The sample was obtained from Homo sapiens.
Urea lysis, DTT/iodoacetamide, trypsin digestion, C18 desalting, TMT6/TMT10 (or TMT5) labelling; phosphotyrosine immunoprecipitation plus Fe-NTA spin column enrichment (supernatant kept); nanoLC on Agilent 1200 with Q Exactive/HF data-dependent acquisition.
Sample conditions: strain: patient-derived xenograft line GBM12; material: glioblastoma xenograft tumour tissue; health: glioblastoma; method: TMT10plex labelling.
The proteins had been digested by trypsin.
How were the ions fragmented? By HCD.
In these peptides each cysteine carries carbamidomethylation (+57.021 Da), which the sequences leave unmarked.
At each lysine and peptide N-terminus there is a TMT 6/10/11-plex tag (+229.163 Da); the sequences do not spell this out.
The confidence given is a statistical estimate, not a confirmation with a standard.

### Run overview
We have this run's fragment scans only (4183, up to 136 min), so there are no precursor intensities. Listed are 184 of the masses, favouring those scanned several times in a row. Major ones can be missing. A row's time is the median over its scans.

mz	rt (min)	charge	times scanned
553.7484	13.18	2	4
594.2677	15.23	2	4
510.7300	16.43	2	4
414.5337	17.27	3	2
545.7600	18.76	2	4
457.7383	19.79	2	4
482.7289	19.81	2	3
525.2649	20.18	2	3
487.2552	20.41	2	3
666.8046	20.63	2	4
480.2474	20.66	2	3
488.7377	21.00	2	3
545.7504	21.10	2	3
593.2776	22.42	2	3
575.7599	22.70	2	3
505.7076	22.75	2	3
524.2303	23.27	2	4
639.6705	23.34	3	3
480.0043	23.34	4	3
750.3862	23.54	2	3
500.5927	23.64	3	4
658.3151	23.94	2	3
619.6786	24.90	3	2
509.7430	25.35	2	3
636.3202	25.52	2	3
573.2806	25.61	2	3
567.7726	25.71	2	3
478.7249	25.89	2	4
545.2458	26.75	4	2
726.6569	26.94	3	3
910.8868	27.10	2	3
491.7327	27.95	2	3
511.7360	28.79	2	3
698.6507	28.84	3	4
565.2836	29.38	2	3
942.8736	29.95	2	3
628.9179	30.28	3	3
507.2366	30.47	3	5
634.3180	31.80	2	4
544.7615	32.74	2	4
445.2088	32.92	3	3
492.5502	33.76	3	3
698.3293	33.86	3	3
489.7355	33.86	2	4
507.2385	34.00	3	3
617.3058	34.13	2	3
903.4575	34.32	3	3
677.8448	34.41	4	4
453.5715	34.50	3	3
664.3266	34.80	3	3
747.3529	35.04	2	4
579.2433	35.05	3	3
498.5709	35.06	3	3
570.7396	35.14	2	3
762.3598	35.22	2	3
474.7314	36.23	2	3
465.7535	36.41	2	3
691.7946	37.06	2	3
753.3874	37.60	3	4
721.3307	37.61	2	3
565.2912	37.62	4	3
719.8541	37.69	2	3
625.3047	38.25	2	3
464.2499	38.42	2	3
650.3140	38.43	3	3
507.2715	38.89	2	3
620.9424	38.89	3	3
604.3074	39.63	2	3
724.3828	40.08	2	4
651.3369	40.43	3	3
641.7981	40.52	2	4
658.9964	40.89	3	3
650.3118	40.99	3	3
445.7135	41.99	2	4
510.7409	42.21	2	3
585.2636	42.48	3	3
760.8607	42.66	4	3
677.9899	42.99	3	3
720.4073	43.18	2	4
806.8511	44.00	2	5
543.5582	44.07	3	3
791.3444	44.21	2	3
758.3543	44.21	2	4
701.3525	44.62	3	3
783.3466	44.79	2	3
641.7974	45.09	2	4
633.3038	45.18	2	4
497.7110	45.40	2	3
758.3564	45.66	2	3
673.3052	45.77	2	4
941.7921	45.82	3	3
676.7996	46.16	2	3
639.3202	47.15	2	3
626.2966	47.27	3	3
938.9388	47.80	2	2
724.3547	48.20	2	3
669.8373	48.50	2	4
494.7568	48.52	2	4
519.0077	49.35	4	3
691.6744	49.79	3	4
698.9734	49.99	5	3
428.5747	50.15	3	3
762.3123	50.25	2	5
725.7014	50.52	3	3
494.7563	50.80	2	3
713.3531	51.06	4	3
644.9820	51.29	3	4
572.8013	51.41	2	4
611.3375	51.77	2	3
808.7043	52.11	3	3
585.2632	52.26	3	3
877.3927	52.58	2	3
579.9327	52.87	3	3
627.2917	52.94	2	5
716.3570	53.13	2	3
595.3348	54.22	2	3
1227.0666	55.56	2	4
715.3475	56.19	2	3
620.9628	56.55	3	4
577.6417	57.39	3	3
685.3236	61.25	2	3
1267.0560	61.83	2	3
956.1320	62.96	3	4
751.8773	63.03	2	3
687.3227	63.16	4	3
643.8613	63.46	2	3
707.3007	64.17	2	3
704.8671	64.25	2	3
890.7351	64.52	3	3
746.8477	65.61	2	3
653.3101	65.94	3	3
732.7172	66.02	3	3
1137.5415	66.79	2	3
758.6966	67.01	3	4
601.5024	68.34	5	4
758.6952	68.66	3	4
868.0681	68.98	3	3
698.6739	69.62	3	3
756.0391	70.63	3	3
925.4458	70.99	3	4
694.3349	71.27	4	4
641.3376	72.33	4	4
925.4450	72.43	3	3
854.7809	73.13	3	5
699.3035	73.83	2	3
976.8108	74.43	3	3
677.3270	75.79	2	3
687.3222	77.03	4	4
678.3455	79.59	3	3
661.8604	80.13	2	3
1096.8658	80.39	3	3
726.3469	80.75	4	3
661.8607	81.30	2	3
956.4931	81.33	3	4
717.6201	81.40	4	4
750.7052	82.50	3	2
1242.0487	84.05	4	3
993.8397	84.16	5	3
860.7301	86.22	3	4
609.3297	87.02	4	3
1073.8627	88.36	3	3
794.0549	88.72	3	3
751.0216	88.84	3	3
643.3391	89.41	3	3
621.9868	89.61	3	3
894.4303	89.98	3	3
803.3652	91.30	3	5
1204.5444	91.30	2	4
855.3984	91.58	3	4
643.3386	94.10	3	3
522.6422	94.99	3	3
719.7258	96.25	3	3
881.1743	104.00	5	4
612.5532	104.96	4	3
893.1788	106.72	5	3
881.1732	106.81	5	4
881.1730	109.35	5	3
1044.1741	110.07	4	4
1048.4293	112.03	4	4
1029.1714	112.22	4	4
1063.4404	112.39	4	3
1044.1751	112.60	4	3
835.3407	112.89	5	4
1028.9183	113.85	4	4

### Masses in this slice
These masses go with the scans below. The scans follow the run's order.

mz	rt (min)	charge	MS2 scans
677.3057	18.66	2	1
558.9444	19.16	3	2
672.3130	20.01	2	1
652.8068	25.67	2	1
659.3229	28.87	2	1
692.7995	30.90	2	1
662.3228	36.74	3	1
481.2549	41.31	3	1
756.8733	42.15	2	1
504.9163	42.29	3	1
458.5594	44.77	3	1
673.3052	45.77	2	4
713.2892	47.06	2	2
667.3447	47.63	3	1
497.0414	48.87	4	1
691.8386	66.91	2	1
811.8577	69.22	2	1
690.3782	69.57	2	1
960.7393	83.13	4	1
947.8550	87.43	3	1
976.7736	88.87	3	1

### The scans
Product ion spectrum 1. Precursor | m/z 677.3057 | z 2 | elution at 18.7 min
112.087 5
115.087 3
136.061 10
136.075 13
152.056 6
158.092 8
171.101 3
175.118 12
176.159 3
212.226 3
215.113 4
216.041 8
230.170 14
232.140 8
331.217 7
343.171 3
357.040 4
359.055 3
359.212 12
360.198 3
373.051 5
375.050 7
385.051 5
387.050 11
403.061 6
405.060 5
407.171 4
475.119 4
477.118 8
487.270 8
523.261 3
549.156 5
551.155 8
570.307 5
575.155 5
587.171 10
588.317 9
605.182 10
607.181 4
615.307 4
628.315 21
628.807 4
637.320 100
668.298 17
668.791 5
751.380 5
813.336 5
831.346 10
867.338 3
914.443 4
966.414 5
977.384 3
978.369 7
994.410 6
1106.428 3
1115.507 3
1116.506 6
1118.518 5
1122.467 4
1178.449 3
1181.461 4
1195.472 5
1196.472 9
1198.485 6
Putative peptide: EQTY(ph)YQGR
Certainty: 0.99
Assignments: 628.315 is precursor-H3PO4^2 | 668.298 is precursor-H2O^2 | 230.170 is intact tag | 136.075 is Y immonium | 175.118 is y1 | 359.212 is b1 | 831.346 is b4 | 588.317 is b3 | 232.140 is y2 | 158.092 is y1-NH3 | 216.041 is Y(ph) immonium | 487.270 is b2 | 331.217 is a1 | 978.369 is y7-NH3 | 994.410 is b5 | 966.414 is a5 | 112.087 is R-NH3 immonium | 570.307 is b3-H2O | 668.791 is precursor-NH3^2 | 813.336 is b4-H2O | 1122.467 is b6 | 215.113 is y2-NH3 | 867.338 is y6 | 977.384 is b5-NH3 | 360.198 is y3 | 523.261 is y4 | 343.171 is y3-NH3

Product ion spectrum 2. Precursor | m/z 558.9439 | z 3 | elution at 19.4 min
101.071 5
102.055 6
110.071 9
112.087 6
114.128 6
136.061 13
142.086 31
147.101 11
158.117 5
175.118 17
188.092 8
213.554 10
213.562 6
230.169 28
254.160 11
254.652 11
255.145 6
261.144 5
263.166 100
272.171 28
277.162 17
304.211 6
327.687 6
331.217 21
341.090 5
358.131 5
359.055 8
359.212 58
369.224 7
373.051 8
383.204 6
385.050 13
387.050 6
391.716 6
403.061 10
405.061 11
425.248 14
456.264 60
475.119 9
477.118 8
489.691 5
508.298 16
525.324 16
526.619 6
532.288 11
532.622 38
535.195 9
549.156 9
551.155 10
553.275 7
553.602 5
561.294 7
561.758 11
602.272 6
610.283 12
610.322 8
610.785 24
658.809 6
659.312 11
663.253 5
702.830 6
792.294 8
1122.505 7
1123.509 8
Putative peptide: EPPPY(ph)QEPRPR
Certainty: 0.99
Assignments: 263.166 is y4^2 | 456.264 is b2 | 359.212 is b1 | 272.171 is y2 | 230.169 is intact tag | 331.217 is a1 | 175.118 is y1 | 525.324 is y4 | 508.298 is y4-NH3 | 610.283 is y9^2 | 561.758 is y8^2 | 254.652 is y4-NH3^2 | 254.160 is y2-H2O | 535.195 is int(PPPY(ph)) | 1123.509 is y8 isotope | 792.294 is int(PPPY(ph)QE) | 1122.505 is y8 | 102.055 is E immonium | 391.716 is y6^2 | 112.087 is R-NH3 immonium | 658.809 is y10^2 | 383.204 is y6-NH3^2 | 327.687 is y5^2 | 255.145 is y2-NH3 | 663.253 is int(PPPY(ph)Q) | 101.071 is Q immonium | 341.090 is int(PY(ph))

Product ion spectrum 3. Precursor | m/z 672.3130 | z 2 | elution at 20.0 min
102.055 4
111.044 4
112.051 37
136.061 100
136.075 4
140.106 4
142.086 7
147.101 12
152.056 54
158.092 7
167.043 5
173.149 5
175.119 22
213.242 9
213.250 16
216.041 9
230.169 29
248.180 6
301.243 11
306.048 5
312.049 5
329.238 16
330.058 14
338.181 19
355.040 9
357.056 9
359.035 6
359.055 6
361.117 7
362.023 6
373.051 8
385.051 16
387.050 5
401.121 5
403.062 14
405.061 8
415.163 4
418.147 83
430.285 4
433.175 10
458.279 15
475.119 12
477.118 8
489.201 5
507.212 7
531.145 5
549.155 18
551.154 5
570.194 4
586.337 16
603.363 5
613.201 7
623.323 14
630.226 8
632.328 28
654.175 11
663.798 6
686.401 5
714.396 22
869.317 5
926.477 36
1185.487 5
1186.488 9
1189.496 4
Putative peptide: VEQQPDY(ph)R
Certainty: 0.99
Assignments: 418.147 is y2 | 926.477 is b6 | 230.169 is intact tag | 714.396 is b4 | 175.119 is y1 | 586.337 is b3 | 329.238 is b1 | 458.279 is b2 | 623.323 is precursor-H3PO4^2 | 301.243 is a1 | 216.041 is Y(ph) immonium | 630.226 is y4 | 613.201 is y4-NH3 | 158.092 is y1-NH3 | 663.798 is precursor-NH3^2 | 869.317 is y6-NH3 | 686.401 is a4 | 401.121 is y2-NH3 | 102.055 is E immonium | 430.285 is a2 | 136.075 is Y immonium

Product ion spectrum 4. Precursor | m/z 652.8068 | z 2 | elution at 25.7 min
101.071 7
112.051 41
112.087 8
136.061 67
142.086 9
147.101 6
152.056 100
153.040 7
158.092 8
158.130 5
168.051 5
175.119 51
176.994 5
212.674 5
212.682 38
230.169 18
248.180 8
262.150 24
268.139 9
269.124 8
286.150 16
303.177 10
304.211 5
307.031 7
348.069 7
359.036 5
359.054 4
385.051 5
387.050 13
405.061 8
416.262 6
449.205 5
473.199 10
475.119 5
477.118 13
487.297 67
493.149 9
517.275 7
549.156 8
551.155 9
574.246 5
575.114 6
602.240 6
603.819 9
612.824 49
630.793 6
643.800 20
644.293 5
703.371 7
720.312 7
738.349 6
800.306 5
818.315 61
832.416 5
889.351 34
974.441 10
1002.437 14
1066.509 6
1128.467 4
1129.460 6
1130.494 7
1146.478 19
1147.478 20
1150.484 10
Putative peptide: Y(ph)ETDAIQR
Certainty: 0.99
Assignments: 487.297 is y4 | 818.315 is b4 | 175.119 is y1 | 889.351 is b5 | 643.800 is precursor-H2O^2 | 230.169 is intact tag | 286.150 is y2-NH3 | 1002.437 is b6 | 974.441 is a6 | 473.199 is b1 | 303.177 is y2 | 603.819 is precursor-H3PO4^2 | 112.087 is R-NH3 immonium | 158.092 is y1-NH3 | 703.371 is y6 | 1130.494 is b7 | 101.071 is Q immonium | 602.240 is b2 | 416.262 is y3 | 574.246 is a2 | 832.416 is y7 | 800.306 is b4-H2O | 644.293 is precursor-NH3^2

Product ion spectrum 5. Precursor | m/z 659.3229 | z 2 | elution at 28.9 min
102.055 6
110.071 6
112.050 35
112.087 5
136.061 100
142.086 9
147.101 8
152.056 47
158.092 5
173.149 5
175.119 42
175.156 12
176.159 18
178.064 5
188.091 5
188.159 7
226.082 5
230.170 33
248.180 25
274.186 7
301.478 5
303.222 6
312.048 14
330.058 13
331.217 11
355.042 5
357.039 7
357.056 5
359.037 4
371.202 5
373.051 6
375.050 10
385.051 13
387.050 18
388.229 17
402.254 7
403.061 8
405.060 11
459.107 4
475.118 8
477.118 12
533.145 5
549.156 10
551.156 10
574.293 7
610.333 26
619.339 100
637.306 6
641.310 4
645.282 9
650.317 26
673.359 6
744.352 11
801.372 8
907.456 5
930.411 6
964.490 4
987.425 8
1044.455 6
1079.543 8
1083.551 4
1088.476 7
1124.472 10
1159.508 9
Putative peptide: TAY(ph)VGENVR
Certainty: 0.99
Assignments: 175.119 is y1 | 230.170 is intact tag | 610.333 is precursor-H3PO4^2 | 650.317 is precursor-H2O^2 | 388.229 is y3 | 331.217 is b1 | 744.352 is b4 | 645.282 is b3 | 987.425 is y8 | 801.372 is b5 | 402.254 is b2 | 574.293 is y5 | 274.186 is y2 | 673.359 is y6 | 930.411 is b6 | 102.055 is E immonium | 1044.455 is b7 | 303.222 is a1 | 371.202 is y3-NH3 | 158.092 is y1-NH3 | 112.087 is R-NH3 immonium

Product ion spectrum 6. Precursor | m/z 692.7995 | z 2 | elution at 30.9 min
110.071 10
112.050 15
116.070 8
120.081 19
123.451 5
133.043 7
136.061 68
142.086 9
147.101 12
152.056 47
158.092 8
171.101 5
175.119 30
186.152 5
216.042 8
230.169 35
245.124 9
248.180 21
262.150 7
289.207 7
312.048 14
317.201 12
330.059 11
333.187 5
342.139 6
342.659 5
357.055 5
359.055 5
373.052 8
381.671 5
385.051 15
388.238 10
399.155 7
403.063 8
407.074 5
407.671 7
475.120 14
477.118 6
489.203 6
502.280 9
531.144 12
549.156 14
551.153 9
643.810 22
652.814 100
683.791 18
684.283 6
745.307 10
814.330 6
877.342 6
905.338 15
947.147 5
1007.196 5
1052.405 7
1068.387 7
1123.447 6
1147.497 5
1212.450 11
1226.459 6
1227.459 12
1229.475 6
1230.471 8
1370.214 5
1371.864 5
Putative peptide: SANY(ph)CFASR
Certainty: 0.99
Assignments: 230.169 is intact tag | 175.119 is y1 | 643.810 is precursor-H3PO4^2 | 120.081 is F immonium | 683.791 is precursor-H2O^2 | 905.338 is b5 | 317.201 is b1 | 745.307 is b4 | 388.238 is b2 | 245.124 is y2-NH3 | 502.280 is b3 | 216.042 is Y(ph) immonium | 158.092 is y1-NH3 | 262.150 is y2 | 1068.387 is y8 | 133.043 is C(cam) immonium | 289.207 is a1 | 1052.405 is b6 | 877.342 is a5 | 1123.447 is b7 | 684.283 is precursor-NH3^2 | 333.187 is y3

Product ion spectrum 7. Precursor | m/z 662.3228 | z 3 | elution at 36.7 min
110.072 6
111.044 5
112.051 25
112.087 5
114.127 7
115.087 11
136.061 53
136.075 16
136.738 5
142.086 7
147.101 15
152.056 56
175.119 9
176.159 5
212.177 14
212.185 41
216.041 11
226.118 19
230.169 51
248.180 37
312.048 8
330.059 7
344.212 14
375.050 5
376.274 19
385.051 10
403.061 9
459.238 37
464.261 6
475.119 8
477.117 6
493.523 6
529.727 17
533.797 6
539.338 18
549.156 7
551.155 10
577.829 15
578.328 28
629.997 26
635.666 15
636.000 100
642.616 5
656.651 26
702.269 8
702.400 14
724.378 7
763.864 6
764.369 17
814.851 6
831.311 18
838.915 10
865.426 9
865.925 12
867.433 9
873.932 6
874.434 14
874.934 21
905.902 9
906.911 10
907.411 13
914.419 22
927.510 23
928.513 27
Putative peptide: NDY(ph)EARPQYYK
Certainty: 0.99
Assignments: 230.169 is intact tag | 459.238 is b2 | 928.513 is y5 isotope | 656.651 is precursor-NH3^3 | 927.510 is y5 | 376.274 is y1 | 831.311 is b4 | 539.338 is y2 | 529.727 is b6^2 | 136.075 is Y immonium | 577.829 is y7^2 | 702.400 is y3 | 344.212 is b1 | 216.041 is Y(ph) immonium | 702.269 is b3 | 533.797 is y6-NH3^2 | 763.864 is y9^2 | 464.261 is y5^2 | 112.087 is R-NH3 immonium

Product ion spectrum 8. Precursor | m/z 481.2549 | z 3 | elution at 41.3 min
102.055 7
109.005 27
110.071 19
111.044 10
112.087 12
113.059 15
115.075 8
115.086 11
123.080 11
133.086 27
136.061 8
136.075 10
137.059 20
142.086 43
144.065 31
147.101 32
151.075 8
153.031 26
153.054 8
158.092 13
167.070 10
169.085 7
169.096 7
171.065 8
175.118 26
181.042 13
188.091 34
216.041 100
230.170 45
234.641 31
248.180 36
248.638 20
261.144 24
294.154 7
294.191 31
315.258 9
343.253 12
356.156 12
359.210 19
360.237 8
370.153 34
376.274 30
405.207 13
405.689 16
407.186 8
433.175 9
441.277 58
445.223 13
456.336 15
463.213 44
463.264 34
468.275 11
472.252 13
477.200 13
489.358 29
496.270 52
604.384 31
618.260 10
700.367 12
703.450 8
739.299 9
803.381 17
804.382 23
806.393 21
Putative peptide: EHY(ph)VDLK
Certainty: 0.99
Assignments: 216.041 is Y(ph) immonium | 496.270 is b2 | 230.170 is intact tag | 370.153 is b3^2 | 604.384 is y3 | 376.274 is y1 | 489.358 is y2 | 248.638 is b2^2 | 359.210 is b1 | 110.071 is H immonium | 477.200 is b5^2 | 468.275 is a2 | 136.075 is Y immonium | 739.299 is b3 | 703.450 is y4 | 102.055 is E immonium

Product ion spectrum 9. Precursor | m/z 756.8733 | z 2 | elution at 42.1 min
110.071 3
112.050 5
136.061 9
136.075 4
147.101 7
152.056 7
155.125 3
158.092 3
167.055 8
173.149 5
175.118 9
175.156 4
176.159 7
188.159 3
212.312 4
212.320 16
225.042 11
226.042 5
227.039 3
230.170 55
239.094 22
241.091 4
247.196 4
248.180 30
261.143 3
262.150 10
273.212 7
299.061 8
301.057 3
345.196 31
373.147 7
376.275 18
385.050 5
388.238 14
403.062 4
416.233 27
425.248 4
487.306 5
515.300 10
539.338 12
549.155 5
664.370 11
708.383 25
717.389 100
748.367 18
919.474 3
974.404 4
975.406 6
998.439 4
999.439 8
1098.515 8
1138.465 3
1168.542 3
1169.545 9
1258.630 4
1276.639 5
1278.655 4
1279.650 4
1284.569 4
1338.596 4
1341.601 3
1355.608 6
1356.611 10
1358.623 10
Putative peptide: DAVY(ph)SEYK
Certainty: 0.98
Assignments: 230.170 is intact tag | 345.196 is b1 | 416.233 is b2 | 376.275 is y1 | 388.238 is a2 | 539.338 is y2 | 515.300 is b3 | 487.306 is a3 | 974.404 is b6 | 998.439 is y5 | 136.075 is Y immonium | 1168.542 is y7

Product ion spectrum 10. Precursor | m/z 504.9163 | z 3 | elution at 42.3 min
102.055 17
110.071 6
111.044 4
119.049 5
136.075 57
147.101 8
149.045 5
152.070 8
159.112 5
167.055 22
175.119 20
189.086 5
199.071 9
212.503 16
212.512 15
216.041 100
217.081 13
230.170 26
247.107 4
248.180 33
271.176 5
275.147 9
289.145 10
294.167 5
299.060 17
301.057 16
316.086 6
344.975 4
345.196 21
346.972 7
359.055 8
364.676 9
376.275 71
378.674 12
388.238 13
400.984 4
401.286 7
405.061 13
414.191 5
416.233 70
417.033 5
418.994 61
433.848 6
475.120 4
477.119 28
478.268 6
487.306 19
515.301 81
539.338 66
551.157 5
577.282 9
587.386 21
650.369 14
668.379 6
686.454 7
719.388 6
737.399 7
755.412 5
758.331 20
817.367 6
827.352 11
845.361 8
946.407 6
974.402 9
Same neutral mass as scan 9, in a different charge state and at about the same time. Shared peaks include that scan's b1, b2, b3, b6, y1 and y2.
Putative peptide: DAVY(ph)SEYK
Certainty: 0.99
Assignments: 216.041 is Y(ph) immonium | 515.301 is b3 | 376.275 is y1 | 416.233 is b2 | 539.338 is y2 | 136.075 is Y immonium | 230.170 is intact tag | 345.196 is b1 | 758.331 is b4 | 487.306 is a3 | 102.055 is E immonium | 650.369 is y3-H2O | 388.238 is a2 | 217.081 is int(SE) | 827.352 is b5-H2O | 974.402 is b6 | 199.071 is int(SE-H2O) | 845.361 is b5 | 737.399 is y4-H2O | 668.379 is y3 | 817.367 is a5 | 946.407 is a6 | 755.412 is y4 | 189.086 is int(SE-CO)

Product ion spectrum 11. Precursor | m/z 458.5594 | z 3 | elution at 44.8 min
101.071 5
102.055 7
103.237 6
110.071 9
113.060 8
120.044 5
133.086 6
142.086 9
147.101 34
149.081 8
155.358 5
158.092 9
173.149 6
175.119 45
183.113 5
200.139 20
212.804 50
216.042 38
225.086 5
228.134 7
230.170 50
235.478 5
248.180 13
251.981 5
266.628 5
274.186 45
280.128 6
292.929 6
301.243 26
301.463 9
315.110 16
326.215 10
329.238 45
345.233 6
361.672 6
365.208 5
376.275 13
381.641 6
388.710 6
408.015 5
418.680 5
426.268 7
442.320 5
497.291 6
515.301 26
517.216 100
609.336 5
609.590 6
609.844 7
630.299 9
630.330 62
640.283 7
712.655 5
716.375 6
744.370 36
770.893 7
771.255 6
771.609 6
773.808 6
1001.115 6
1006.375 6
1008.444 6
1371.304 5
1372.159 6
Putative peptide: VEGDNIY(ph)VR
Certainty: 0.99
Assignments: 517.216 is y3 | 630.330 is b4 | 230.170 is intact tag | 274.186 is y2 | 175.119 is y1 | 329.238 is b1 | 216.042 is Y(ph) immonium | 744.370 is b5 | 515.301 is b3 | 301.243 is a1 | 200.139 is int(NI-CO) | 158.092 is y1-NH3 | 630.299 is y4 | 228.134 is int(NI) | 102.055 is E immonium | 497.291 is b3-H2O | 716.375 is a5

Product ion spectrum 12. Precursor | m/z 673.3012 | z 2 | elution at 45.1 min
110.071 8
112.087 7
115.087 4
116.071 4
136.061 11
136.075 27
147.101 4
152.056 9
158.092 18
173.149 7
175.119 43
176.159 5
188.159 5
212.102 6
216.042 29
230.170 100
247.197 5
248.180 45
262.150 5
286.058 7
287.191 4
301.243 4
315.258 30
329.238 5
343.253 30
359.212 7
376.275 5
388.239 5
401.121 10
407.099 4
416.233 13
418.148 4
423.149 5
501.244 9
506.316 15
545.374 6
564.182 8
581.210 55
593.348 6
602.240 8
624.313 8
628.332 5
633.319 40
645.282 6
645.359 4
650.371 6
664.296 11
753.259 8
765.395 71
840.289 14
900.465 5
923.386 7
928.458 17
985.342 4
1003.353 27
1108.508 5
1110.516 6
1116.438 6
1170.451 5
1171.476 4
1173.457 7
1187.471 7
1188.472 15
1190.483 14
Putative peptide: IYSGDYY(ph)R
Certainty: 0.75
Close rivals: LYSGDYY(ph)R, probability 0.25
The sequence fits with Ile and with Leu.
Assignments (top candidate): 230.170 is intact tag | 765.395 is b5 | 581.210 is y3 | 175.119 is y1 | 343.253 is b1 | 315.258 is a1 | 216.042 is Y(ph) immonium | 136.075 is Y immonium | 1003.353 is y7 | 158.092 is y1-NH3 | 928.458 is b6 | 506.316 is b2 | 840.289 is y6 | 664.296 is precursor-H2O^2 | 401.121 is y2-NH3 | 624.313 is precursor-H3PO4^2 | 564.182 is y3-NH3 | 753.259 is y5 | 112.087 is R-NH3 immonium | 650.371 is b4 | 593.348 is b3 | 900.465 is a6 | 423.149 is int(YSGD) | 985.342 is y7-H2O | 418.148 is y2 | 407.099 is int(YY(ph))

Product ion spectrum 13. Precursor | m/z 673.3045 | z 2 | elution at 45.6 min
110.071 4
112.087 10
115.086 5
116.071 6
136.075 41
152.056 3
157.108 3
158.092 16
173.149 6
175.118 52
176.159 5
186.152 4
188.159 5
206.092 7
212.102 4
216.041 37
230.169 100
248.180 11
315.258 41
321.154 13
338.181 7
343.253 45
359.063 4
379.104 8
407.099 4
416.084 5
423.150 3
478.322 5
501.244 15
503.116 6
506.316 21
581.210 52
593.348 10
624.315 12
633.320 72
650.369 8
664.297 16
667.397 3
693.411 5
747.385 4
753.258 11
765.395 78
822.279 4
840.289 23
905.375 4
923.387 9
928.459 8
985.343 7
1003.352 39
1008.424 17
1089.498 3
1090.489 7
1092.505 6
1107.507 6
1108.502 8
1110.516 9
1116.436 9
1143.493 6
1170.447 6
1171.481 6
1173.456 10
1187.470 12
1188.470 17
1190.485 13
Putative peptide: IYSGDY(ph)YR
Certainty: 0.75
Close rivals: LYSGDY(ph)YR, probability 0.25
The sequence fits with Ile and with Leu.
Assignments (top candidate): 230.169 is intact tag | 765.395 is b5 | 175.118 is y1 | 581.210 is y3 | 343.253 is b1 | 136.075 is Y immonium | 315.258 is a1 | 1003.352 is y7 | 216.041 is Y(ph) immonium | 840.289 is y6 | 506.316 is b2 | 1008.424 is b6 | 664.297 is precursor-H2O^2 | 158.092 is y1-NH3 | 321.154 is y2-NH3 | 624.315 is precursor-H3PO4^2 | 753.258 is y5 | 112.087 is R-NH3 immonium | 593.348 is b3 | 379.104 is int(Y(ph)Y-CO) | 650.369 is b4 | 985.343 is y7-H2O | 338.181 is y2 | 1143.493 is a7 | 503.116 is int(SGDY(ph)) | 1171.481 is b7 | 416.084 is int(GDY(ph)) | 478.322 is a2 | 822.279 is y6-H2O | 407.099 is int(Y(ph)Y) | 359.063 is int(DY(ph)) | 747.385 is b5-H2O | 423.150 is int(YSGD) | 157.108 is y1-H2O

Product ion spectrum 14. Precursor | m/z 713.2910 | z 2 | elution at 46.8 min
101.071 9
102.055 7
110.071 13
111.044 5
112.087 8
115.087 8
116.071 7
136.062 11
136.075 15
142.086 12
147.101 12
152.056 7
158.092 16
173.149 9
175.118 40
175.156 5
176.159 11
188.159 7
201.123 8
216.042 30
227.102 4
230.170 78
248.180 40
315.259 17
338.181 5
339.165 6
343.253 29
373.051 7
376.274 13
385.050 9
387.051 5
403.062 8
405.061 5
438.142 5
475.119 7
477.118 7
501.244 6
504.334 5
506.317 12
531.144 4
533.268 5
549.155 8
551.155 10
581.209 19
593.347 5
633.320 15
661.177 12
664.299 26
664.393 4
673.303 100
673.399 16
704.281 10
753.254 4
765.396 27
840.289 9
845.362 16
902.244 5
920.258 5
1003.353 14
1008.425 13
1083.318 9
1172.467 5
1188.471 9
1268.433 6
Putative peptide: IYSGDY(ph)Y(ph)R
Certainty: 0.95
Assignments: 230.170 is intact tag | 175.118 is y1 | 216.042 is Y(ph) immonium | 343.253 is b1 | 765.396 is b5 | 664.299 is precursor-H3PO4^2 | 315.259 is a1 | 158.092 is y1-NH3 | 136.075 is Y immonium | 1008.425 is b6 | 506.317 is b2 | 661.177 is y3 | 704.281 is precursor-H2O^2 | 1083.318 is y7 | 112.087 is R-NH3 immonium | 920.258 is y6 | 593.347 is b3 | 902.244 is y6-H2O

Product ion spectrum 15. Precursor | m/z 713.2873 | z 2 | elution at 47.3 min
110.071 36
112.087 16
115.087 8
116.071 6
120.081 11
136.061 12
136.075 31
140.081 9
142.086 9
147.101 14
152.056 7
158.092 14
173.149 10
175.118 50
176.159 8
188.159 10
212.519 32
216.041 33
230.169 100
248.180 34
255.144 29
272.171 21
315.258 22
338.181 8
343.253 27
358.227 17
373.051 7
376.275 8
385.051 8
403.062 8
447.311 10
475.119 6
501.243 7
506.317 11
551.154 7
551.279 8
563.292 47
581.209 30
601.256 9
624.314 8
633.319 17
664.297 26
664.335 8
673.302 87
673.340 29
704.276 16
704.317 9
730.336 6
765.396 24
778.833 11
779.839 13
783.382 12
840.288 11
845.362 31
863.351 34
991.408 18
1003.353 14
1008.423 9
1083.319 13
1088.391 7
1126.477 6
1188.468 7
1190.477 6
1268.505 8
The same precursor as scan 14 and at about the same time. A modification may sit on another residue here, which would move the fragments between the two sites. Shared peaks include scan 14's b1, y1 and y7.
Putative peptide: IY(ph)SGDY(ph)YR
Certainty: 0.90
Close rivals: IY(ph)SGDYY(ph)R, probability 0.05
The fragments leave the site open.
Assignments (top candidate): 230.169 is intact tag | 175.118 is y1 | 216.041 is Y(ph) immonium | 845.362 is b5 | 136.075 is Y immonium | 581.209 is y3 | 343.253 is b1 | 664.297 is precursor-H3PO4^2 | 315.258 is a1 | 704.276 is precursor-H2O^2 | 112.087 is R-NH3 immonium | 158.092 is y1-NH3 | 1083.319 is y7 | 840.288 is y6 | 338.181 is y2 | 1088.391 is b6 | 730.336 is b4

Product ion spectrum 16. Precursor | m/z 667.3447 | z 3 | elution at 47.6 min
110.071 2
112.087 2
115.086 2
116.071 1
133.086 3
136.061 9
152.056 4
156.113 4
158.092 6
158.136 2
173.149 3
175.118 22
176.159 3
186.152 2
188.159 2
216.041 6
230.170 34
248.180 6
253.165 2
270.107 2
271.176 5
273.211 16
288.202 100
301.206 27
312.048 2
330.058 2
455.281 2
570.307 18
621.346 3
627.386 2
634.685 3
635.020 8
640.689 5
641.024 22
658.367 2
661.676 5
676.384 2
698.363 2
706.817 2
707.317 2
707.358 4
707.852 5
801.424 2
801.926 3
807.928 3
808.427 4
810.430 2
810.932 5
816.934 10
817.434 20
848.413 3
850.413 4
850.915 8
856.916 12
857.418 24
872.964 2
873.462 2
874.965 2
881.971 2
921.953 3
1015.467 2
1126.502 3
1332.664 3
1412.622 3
Putative peptide: APGDQGEKY(ph)IDLR
Certainty: 0.99
Assignments: 288.202 is y2 | 230.170 is intact tag | 301.206 is b1 | 175.118 is y1 | 570.307 is b4 | 273.211 is a1 | 856.916 is b11^2 | 216.041 is Y(ph) immonium | 158.092 is y1-NH3 | 271.176 is y2-NH3 | 850.413 is y12^2 | 621.346 is b8^2 | 634.685 is precursor-H3PO4^3 | 112.087 is R-NH3 immonium | 455.281 is b3 | 698.363 is b5 | 270.107 is int(PGD)

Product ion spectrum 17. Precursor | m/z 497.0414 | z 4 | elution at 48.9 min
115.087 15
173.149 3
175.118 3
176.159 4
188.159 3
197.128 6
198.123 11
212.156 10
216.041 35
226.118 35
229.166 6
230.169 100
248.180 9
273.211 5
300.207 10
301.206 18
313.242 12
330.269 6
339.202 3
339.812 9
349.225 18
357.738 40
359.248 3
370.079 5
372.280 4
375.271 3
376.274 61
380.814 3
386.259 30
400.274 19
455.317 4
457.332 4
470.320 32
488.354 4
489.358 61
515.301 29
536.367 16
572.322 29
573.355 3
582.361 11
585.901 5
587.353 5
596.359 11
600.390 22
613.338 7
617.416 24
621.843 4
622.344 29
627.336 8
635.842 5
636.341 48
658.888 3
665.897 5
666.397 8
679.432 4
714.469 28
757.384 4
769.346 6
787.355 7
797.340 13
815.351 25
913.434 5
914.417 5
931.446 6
Putative peptide: AVDGY(ph)VKPQIK
Certainty: 0.99
Assignments: 230.169 is intact tag | 376.274 is y1 | 489.358 is y2 | 636.341 is b7^2 | 357.738 is y4^2 | 216.041 is Y(ph) immonium | 226.118 is int(PQ) | 572.322 is b4 | 515.301 is b3 | 714.469 is y4 | 815.351 is b5 | 617.416 is y3 | 600.390 is y3-NH3 | 400.274 is b2 | 349.225 is y4-NH3^2 | 301.206 is b1 | 536.367 is y5^2 | 797.340 is b5-H2O | 198.123 is int(PQ-CO) | 627.336 is b7-H2O^2 | 787.355 is a5 | 585.901 is y6^2 | 273.211 is a1 | 914.417 is b6 | 455.317 is int(KP) | 757.384 is int(GY(ph)VK) | 372.280 is a2 | 457.332 is int(VK) | 339.202 is int(PQI) | 359.248 is y1-NH3

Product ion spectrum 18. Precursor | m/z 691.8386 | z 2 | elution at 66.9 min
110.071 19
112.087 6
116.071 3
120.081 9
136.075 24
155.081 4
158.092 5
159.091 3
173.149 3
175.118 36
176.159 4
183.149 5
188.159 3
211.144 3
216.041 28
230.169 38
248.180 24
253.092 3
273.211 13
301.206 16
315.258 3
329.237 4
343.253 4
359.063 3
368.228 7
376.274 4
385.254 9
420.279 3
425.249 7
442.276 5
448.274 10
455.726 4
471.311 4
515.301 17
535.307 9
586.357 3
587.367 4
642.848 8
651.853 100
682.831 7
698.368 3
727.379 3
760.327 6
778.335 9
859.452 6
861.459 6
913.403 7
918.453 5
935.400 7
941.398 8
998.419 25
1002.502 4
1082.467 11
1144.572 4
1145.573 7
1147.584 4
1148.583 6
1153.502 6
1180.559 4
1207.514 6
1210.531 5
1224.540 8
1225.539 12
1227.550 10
Putative peptide: AFSY(ph)YGPLR
Certainty: 0.85
Close rivals: AFSYY(ph)GPLR, probability 0.10
The fragments leave the site open.
Assignments (top candidate): 230.169 is intact tag | 175.118 is y1 | 216.041 is Y(ph) immonium | 998.419 is b6 | 136.075 is Y immonium | 301.206 is b1 | 273.211 is a1 | 1082.467 is y8 | 448.274 is b2 | 778.335 is b4 | 535.307 is b3 | 120.081 is F immonium | 385.254 is y3 | 642.848 is precursor-H3PO4^2 | 941.398 is b5 | 368.228 is y3-NH3 | 682.831 is precursor-H2O^2 | 425.249 is y4-NH3 | 935.400 is y7 | 913.403 is a5 | 112.087 is R-NH3 immonium | 760.327 is b4-H2O | 158.092 is y1-NH3 | 442.276 is y4 | 420.279 is a2

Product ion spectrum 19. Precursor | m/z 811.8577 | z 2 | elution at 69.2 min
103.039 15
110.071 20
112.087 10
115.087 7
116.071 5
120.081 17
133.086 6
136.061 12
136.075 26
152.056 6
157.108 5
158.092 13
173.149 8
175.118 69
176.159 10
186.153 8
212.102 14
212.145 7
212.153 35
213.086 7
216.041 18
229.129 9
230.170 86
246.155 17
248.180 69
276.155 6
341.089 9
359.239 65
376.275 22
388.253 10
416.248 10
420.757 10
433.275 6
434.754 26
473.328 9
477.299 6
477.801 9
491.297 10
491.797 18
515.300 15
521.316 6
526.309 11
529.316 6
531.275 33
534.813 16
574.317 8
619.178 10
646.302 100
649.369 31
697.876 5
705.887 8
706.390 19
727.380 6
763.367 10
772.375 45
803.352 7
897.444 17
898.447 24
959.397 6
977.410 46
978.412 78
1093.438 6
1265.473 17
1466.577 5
Putative peptide: WDDPY(ph)YDIAR
Certainty: 0.65
Close rivals: WDDPYY(ph)DIAR, probability 0.35
The fragments leave the site open.
Assignments (top candidate): 646.302 is b3 | 230.170 is intact tag | 175.118 is y1 | 359.239 is y3 | 977.410 is y7 | 531.275 is b2 | 136.075 is Y immonium | 216.041 is Y(ph) immonium | 246.155 is y2 | 158.092 is y1-NH3 | 619.178 is int(DPY(ph)Y) | 416.248 is b1 | 112.087 is R-NH3 immonium | 388.253 is a1 | 229.129 is y2-NH3 | 959.397 is y7-H2O | 157.108 is y1-H2O

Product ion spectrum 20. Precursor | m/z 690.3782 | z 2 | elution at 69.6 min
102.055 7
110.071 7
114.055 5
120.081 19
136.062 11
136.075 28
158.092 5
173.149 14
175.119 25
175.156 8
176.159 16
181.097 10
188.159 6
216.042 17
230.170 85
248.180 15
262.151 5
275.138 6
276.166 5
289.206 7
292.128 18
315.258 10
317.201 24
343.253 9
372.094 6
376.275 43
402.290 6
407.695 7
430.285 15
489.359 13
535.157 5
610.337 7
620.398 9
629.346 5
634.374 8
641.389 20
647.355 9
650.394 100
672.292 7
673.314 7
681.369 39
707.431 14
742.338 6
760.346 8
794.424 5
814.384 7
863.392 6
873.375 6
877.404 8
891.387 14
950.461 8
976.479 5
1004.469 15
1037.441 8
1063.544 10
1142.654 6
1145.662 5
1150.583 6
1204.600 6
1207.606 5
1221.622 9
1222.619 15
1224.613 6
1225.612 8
Putative peptide: SLY(ph)SMIK
Certainty: 0.90
Assignments: 230.170 is intact tag | 376.275 is y1 | 681.369 is precursor-H2O^2 | 136.075 is Y immonium | 317.201 is b1 | 641.389 is precursor-H3PO4^2 | 216.042 is Y(ph) immonium | 430.285 is b2 | 1004.469 is b6 | 891.387 is b5 | 707.431 is y4 | 489.359 is y2 | 1063.544 is y6 | 620.398 is y3 | 760.346 is b4 | 950.461 is y5 | 673.314 is b3 | 289.206 is a1 | 873.375 is b5-H2O | 863.392 is a5 | 402.290 is a2 | 742.338 is b4-H2O | 976.479 is a6

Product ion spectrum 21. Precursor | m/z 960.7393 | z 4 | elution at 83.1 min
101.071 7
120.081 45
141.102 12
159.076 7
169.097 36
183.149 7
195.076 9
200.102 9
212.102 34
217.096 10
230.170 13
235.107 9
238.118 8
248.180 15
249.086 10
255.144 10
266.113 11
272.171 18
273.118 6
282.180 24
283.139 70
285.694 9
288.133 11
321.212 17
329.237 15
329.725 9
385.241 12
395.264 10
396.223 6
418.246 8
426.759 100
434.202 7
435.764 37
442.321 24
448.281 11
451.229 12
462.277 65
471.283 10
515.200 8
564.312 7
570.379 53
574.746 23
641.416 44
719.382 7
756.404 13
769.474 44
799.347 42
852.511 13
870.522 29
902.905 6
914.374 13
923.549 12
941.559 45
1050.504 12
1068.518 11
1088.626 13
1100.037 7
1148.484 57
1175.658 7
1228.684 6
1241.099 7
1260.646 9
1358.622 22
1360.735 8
Putative peptide: VIQAQTAFSANPANPAILSEASAPIPHDGNLY(ph)PR
Certainty: 0.90
Assignments: 283.139 is int(ANP) | 1148.484 is y9 | 570.379 is b3 | 120.081 is F immonium | 941.559 is b7 | 769.474 is b5 | 641.416 is b4 | 799.347 is y6 | 169.097 is int(PA) | 212.102 is int(NP) | 870.522 is b6 | 442.321 is b2 | 282.180 is int(PAI) | 574.746 is y9^2 | 1358.622 is y11 | 272.171 is y2 | 329.237 is b1 | 914.374 is y7 | 852.511 is b6-H2O | 230.170 is intact tag | 1088.626 is b8 | 923.549 is b7-H2O | 141.102 is int(PA-CO) | 385.241 is int(AILS) | 451.229 is int(PANPA) | 395.264 is int(PAIL) | 255.144 is y2-NH3 | 217.096 is int(FS-H2O) | 200.102 is int(QA) | 235.107 is int(FS) | 515.200 is y3 | 1360.735 is b11 | 159.076 is int(SA) | 1175.658 is b9 | 564.312 is int(PANPAI) | 101.071 is Q immonium | 273.118 is int(SAN) | 396.223 is int(NPAI) | 1228.684 is b10-H2O

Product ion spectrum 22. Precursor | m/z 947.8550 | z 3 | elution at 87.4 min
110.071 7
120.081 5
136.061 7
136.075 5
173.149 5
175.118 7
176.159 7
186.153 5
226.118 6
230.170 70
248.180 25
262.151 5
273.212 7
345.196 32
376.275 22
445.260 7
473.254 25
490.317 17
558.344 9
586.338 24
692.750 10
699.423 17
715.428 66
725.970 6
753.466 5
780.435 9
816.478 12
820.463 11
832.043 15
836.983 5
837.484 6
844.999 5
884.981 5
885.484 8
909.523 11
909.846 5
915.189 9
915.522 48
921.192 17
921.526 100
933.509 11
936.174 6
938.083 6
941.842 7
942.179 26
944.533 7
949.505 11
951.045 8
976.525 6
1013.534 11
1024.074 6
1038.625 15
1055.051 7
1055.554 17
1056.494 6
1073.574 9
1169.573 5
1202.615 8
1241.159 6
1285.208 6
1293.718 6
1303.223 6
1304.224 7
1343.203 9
Putative peptide: DQLIY(ph)NLLKEEQTPQNK
Certainty: 0.90
Assignments: 230.170 is intact tag | 715.428 is y4 | 345.196 is b1 | 942.179 is precursor-NH3^3 | 473.254 is b2 | 586.338 is b3 | 376.275 is y1 | 490.317 is y2 | 699.423 is b4 | 816.478 is y5 | 949.505 is b11^2 | 820.463 is b9^2 | 1013.534 is b12^2 | 780.435 is y9^2 | 915.189 is precursor-H3PO4^3 | 558.344 is a3 | 1073.574 is y7 | 1202.615 is y8 | 885.484 is b10^2 isotope | 944.533 is y6 | 445.260 is a2 | 1055.051 is b13-H2O^2 | 941.842 is precursor-H2O^3 | 837.484 is y10^2 isotope | 1056.494 is b6 | 226.118 is int(PQ) | 836.983 is y10^2 | 1169.573 is b7 | 884.981 is b10^2 | 136.075 is Y immonium

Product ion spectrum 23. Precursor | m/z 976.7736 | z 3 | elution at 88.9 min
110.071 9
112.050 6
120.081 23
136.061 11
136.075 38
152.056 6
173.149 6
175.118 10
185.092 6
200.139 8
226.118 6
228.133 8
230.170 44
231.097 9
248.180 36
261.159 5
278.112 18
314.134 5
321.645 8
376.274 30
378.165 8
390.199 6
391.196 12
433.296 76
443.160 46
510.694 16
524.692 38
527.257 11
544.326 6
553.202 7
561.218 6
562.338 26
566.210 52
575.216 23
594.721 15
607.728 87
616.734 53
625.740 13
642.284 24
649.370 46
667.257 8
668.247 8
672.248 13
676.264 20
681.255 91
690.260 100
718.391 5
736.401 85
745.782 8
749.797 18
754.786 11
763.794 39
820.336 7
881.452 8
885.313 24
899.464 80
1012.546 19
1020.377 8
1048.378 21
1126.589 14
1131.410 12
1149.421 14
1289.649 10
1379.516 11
Putative peptide: CHDY(ph)YTTEFLYNLYSSEGK
Certainty: 0.99
Assignments: 690.260 is b8^2 | 681.255 is b8-H2O^2 | 736.401 is y5 | 899.464 is y6 | 433.296 is y2 | 616.734 is b7-H2O^2 | 566.210 is b6-H2O^2 | 443.160 is b4^2 | 649.370 is y4 | 230.170 is intact tag | 763.794 is b9^2 | 524.692 is b5^2 | 136.075 is Y immonium | 376.274 is y1 | 562.338 is y3 | 642.284 is b3 | 885.313 is b4 | 575.216 is b6^2 | 120.081 is F immonium | 1048.378 is b5 | 1012.546 is y7 | 278.112 is int(YN) | 1126.589 is y8 | 1149.421 is b6 | 625.740 is b7^2 | 391.196 is int(LYN) | 1131.410 is b6-H2O | 1379.516 is b8 | 754.786 is b9-H2O^2 | 527.257 is b2 | 1289.649 is y9 | 231.097 is int(TE) | 110.071 is H immonium | 1020.377 is a5 | 378.165 is int(TEF) | 881.452 is y6-H2O | 321.645 is b3^2 | 228.133 is int(NL) | 200.139 is int(NL-CO) | 820.336 is b10^2 | 544.326 is y3-H2O | 390.199 is b1 | 261.159 is int(FL) | 718.391 is y5-H2O

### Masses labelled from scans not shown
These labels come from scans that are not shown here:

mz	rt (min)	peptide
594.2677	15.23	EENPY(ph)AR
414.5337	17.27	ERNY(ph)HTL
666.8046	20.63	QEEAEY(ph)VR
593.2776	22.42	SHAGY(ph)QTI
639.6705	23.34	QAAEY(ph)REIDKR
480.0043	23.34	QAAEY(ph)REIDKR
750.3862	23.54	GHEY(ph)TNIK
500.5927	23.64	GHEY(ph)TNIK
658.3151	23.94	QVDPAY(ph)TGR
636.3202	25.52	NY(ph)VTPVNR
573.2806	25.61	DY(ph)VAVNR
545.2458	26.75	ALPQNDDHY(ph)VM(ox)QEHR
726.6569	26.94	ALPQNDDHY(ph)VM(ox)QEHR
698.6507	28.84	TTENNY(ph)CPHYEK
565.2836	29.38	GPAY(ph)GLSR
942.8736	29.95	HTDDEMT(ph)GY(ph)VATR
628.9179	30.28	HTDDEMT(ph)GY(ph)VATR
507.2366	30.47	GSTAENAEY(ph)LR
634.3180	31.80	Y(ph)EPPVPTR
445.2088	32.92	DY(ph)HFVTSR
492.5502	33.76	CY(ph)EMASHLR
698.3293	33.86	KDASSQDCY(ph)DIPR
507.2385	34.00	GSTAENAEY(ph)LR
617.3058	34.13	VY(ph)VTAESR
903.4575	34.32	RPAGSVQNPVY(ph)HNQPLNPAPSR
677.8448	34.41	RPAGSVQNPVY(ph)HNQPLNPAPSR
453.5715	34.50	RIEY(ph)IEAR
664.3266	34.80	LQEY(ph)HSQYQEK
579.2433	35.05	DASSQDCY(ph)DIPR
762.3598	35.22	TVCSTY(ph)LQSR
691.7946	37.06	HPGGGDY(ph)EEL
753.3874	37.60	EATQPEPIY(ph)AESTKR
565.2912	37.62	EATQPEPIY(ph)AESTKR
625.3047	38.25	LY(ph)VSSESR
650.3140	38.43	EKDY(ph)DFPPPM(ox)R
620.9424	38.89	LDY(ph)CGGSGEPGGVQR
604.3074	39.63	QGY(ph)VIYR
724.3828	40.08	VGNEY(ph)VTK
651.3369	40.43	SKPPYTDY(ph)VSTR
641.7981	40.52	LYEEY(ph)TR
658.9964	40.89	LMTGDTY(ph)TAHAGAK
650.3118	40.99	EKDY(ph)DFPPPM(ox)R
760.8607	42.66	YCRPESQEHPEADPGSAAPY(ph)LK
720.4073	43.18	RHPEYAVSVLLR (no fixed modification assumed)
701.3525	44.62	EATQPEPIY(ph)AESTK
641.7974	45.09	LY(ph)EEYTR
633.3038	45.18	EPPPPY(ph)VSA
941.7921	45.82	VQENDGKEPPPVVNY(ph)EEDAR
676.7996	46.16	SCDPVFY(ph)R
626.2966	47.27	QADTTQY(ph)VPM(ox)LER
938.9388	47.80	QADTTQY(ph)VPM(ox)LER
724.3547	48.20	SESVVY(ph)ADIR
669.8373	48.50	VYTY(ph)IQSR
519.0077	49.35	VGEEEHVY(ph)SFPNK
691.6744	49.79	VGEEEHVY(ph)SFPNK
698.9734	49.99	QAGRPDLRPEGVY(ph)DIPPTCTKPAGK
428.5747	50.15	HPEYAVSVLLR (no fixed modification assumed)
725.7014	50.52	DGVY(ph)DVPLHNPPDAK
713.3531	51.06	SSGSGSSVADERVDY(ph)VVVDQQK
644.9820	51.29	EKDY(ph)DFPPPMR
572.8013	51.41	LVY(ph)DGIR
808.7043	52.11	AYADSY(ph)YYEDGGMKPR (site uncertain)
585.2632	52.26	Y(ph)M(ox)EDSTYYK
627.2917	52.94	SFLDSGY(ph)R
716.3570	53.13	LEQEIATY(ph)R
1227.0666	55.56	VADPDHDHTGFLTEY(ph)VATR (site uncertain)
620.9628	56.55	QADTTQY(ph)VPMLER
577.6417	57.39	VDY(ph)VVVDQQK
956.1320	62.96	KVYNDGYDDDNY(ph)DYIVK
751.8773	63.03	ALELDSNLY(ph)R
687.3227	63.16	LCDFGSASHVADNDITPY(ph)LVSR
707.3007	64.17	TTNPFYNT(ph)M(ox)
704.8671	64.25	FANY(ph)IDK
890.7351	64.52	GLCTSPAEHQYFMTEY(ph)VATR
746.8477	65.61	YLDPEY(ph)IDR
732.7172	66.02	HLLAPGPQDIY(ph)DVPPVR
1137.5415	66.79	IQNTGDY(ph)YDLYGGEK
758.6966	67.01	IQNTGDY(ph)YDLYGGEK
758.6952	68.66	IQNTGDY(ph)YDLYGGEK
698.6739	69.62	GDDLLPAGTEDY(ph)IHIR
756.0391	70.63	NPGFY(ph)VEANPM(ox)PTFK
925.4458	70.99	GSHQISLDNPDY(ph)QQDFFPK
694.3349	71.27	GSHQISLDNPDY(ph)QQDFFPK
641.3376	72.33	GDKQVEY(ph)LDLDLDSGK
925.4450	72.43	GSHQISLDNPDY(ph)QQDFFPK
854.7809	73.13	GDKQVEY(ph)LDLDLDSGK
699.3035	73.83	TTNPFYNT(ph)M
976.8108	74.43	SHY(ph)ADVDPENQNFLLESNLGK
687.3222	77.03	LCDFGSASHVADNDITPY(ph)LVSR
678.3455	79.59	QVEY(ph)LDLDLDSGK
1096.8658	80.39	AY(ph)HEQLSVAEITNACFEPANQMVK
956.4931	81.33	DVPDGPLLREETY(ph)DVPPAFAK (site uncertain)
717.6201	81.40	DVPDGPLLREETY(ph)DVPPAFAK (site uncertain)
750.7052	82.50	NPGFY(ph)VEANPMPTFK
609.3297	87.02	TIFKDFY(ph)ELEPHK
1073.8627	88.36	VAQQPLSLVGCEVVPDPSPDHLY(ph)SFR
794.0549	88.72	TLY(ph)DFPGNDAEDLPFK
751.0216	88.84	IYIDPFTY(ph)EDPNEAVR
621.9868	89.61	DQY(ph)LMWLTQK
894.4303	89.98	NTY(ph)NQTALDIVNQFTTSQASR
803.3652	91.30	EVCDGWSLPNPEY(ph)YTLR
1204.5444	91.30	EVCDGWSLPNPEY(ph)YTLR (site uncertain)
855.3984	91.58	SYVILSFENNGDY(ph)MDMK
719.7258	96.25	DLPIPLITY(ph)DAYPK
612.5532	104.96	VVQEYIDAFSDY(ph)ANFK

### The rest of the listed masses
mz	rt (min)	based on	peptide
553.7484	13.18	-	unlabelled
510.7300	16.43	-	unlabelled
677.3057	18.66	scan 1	EQTY(ph)YQGR
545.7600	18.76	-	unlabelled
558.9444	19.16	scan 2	EPPPY(ph)QEPRPR
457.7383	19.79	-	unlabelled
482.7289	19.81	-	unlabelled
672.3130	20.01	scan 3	VEQQPDY(ph)R
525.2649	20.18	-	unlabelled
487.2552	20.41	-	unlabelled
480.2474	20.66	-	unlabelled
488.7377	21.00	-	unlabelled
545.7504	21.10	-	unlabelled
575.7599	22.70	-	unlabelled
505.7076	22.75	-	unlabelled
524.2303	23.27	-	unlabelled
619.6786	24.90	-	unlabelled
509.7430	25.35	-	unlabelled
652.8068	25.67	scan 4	Y(ph)ETDAIQR
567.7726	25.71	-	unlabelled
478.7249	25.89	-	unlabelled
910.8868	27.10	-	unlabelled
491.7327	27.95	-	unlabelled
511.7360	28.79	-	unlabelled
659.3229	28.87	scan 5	TAY(ph)VGENVR
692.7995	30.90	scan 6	SANY(ph)CFASR
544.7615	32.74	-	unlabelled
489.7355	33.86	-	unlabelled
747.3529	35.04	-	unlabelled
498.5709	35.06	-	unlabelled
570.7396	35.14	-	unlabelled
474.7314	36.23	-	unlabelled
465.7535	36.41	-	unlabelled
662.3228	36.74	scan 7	NDY(ph)EARPQYYK
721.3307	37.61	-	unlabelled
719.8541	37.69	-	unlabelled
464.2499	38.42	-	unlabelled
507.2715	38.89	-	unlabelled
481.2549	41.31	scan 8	EHY(ph)VDLK
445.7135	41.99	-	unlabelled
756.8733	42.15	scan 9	DAVY(ph)SEYK
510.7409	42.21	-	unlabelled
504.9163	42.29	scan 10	DAVY(ph)SEYK
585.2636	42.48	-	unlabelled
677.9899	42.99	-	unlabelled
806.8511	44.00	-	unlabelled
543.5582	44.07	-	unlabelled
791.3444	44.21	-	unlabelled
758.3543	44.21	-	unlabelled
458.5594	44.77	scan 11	VEGDNIY(ph)VR
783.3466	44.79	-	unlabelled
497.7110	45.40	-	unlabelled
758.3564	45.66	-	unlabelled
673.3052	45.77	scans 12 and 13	IYSGDYY(ph)R (I or L uncertain)
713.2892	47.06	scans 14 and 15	IYSGDY(ph)Y(ph)R
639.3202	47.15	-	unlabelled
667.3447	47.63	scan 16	APGDQGEKY(ph)IDLR
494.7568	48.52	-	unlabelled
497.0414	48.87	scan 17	AVDGY(ph)VKPQIK
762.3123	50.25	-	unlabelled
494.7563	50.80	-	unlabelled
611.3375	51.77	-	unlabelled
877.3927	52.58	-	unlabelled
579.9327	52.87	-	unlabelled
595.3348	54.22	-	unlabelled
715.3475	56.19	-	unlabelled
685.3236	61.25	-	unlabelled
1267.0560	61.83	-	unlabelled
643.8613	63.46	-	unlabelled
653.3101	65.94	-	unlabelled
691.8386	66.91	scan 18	AFSY(ph)YGPLR (site uncertain)
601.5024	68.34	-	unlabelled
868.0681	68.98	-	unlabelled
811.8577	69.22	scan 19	WDDPY(ph)YDIAR (site uncertain)
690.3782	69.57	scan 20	SLY(ph)SMIK
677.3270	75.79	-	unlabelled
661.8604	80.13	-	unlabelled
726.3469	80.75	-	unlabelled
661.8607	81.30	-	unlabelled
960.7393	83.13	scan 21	VIQAQTAFSANPANPAILSEASAPIPHDGNLY(ph)PR
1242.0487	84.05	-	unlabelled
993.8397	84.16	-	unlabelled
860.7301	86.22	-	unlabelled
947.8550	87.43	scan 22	DQLIY(ph)NLLKEEQTPQNK
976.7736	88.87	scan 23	CHDY(ph)YTTEFLYNLYSSEGK
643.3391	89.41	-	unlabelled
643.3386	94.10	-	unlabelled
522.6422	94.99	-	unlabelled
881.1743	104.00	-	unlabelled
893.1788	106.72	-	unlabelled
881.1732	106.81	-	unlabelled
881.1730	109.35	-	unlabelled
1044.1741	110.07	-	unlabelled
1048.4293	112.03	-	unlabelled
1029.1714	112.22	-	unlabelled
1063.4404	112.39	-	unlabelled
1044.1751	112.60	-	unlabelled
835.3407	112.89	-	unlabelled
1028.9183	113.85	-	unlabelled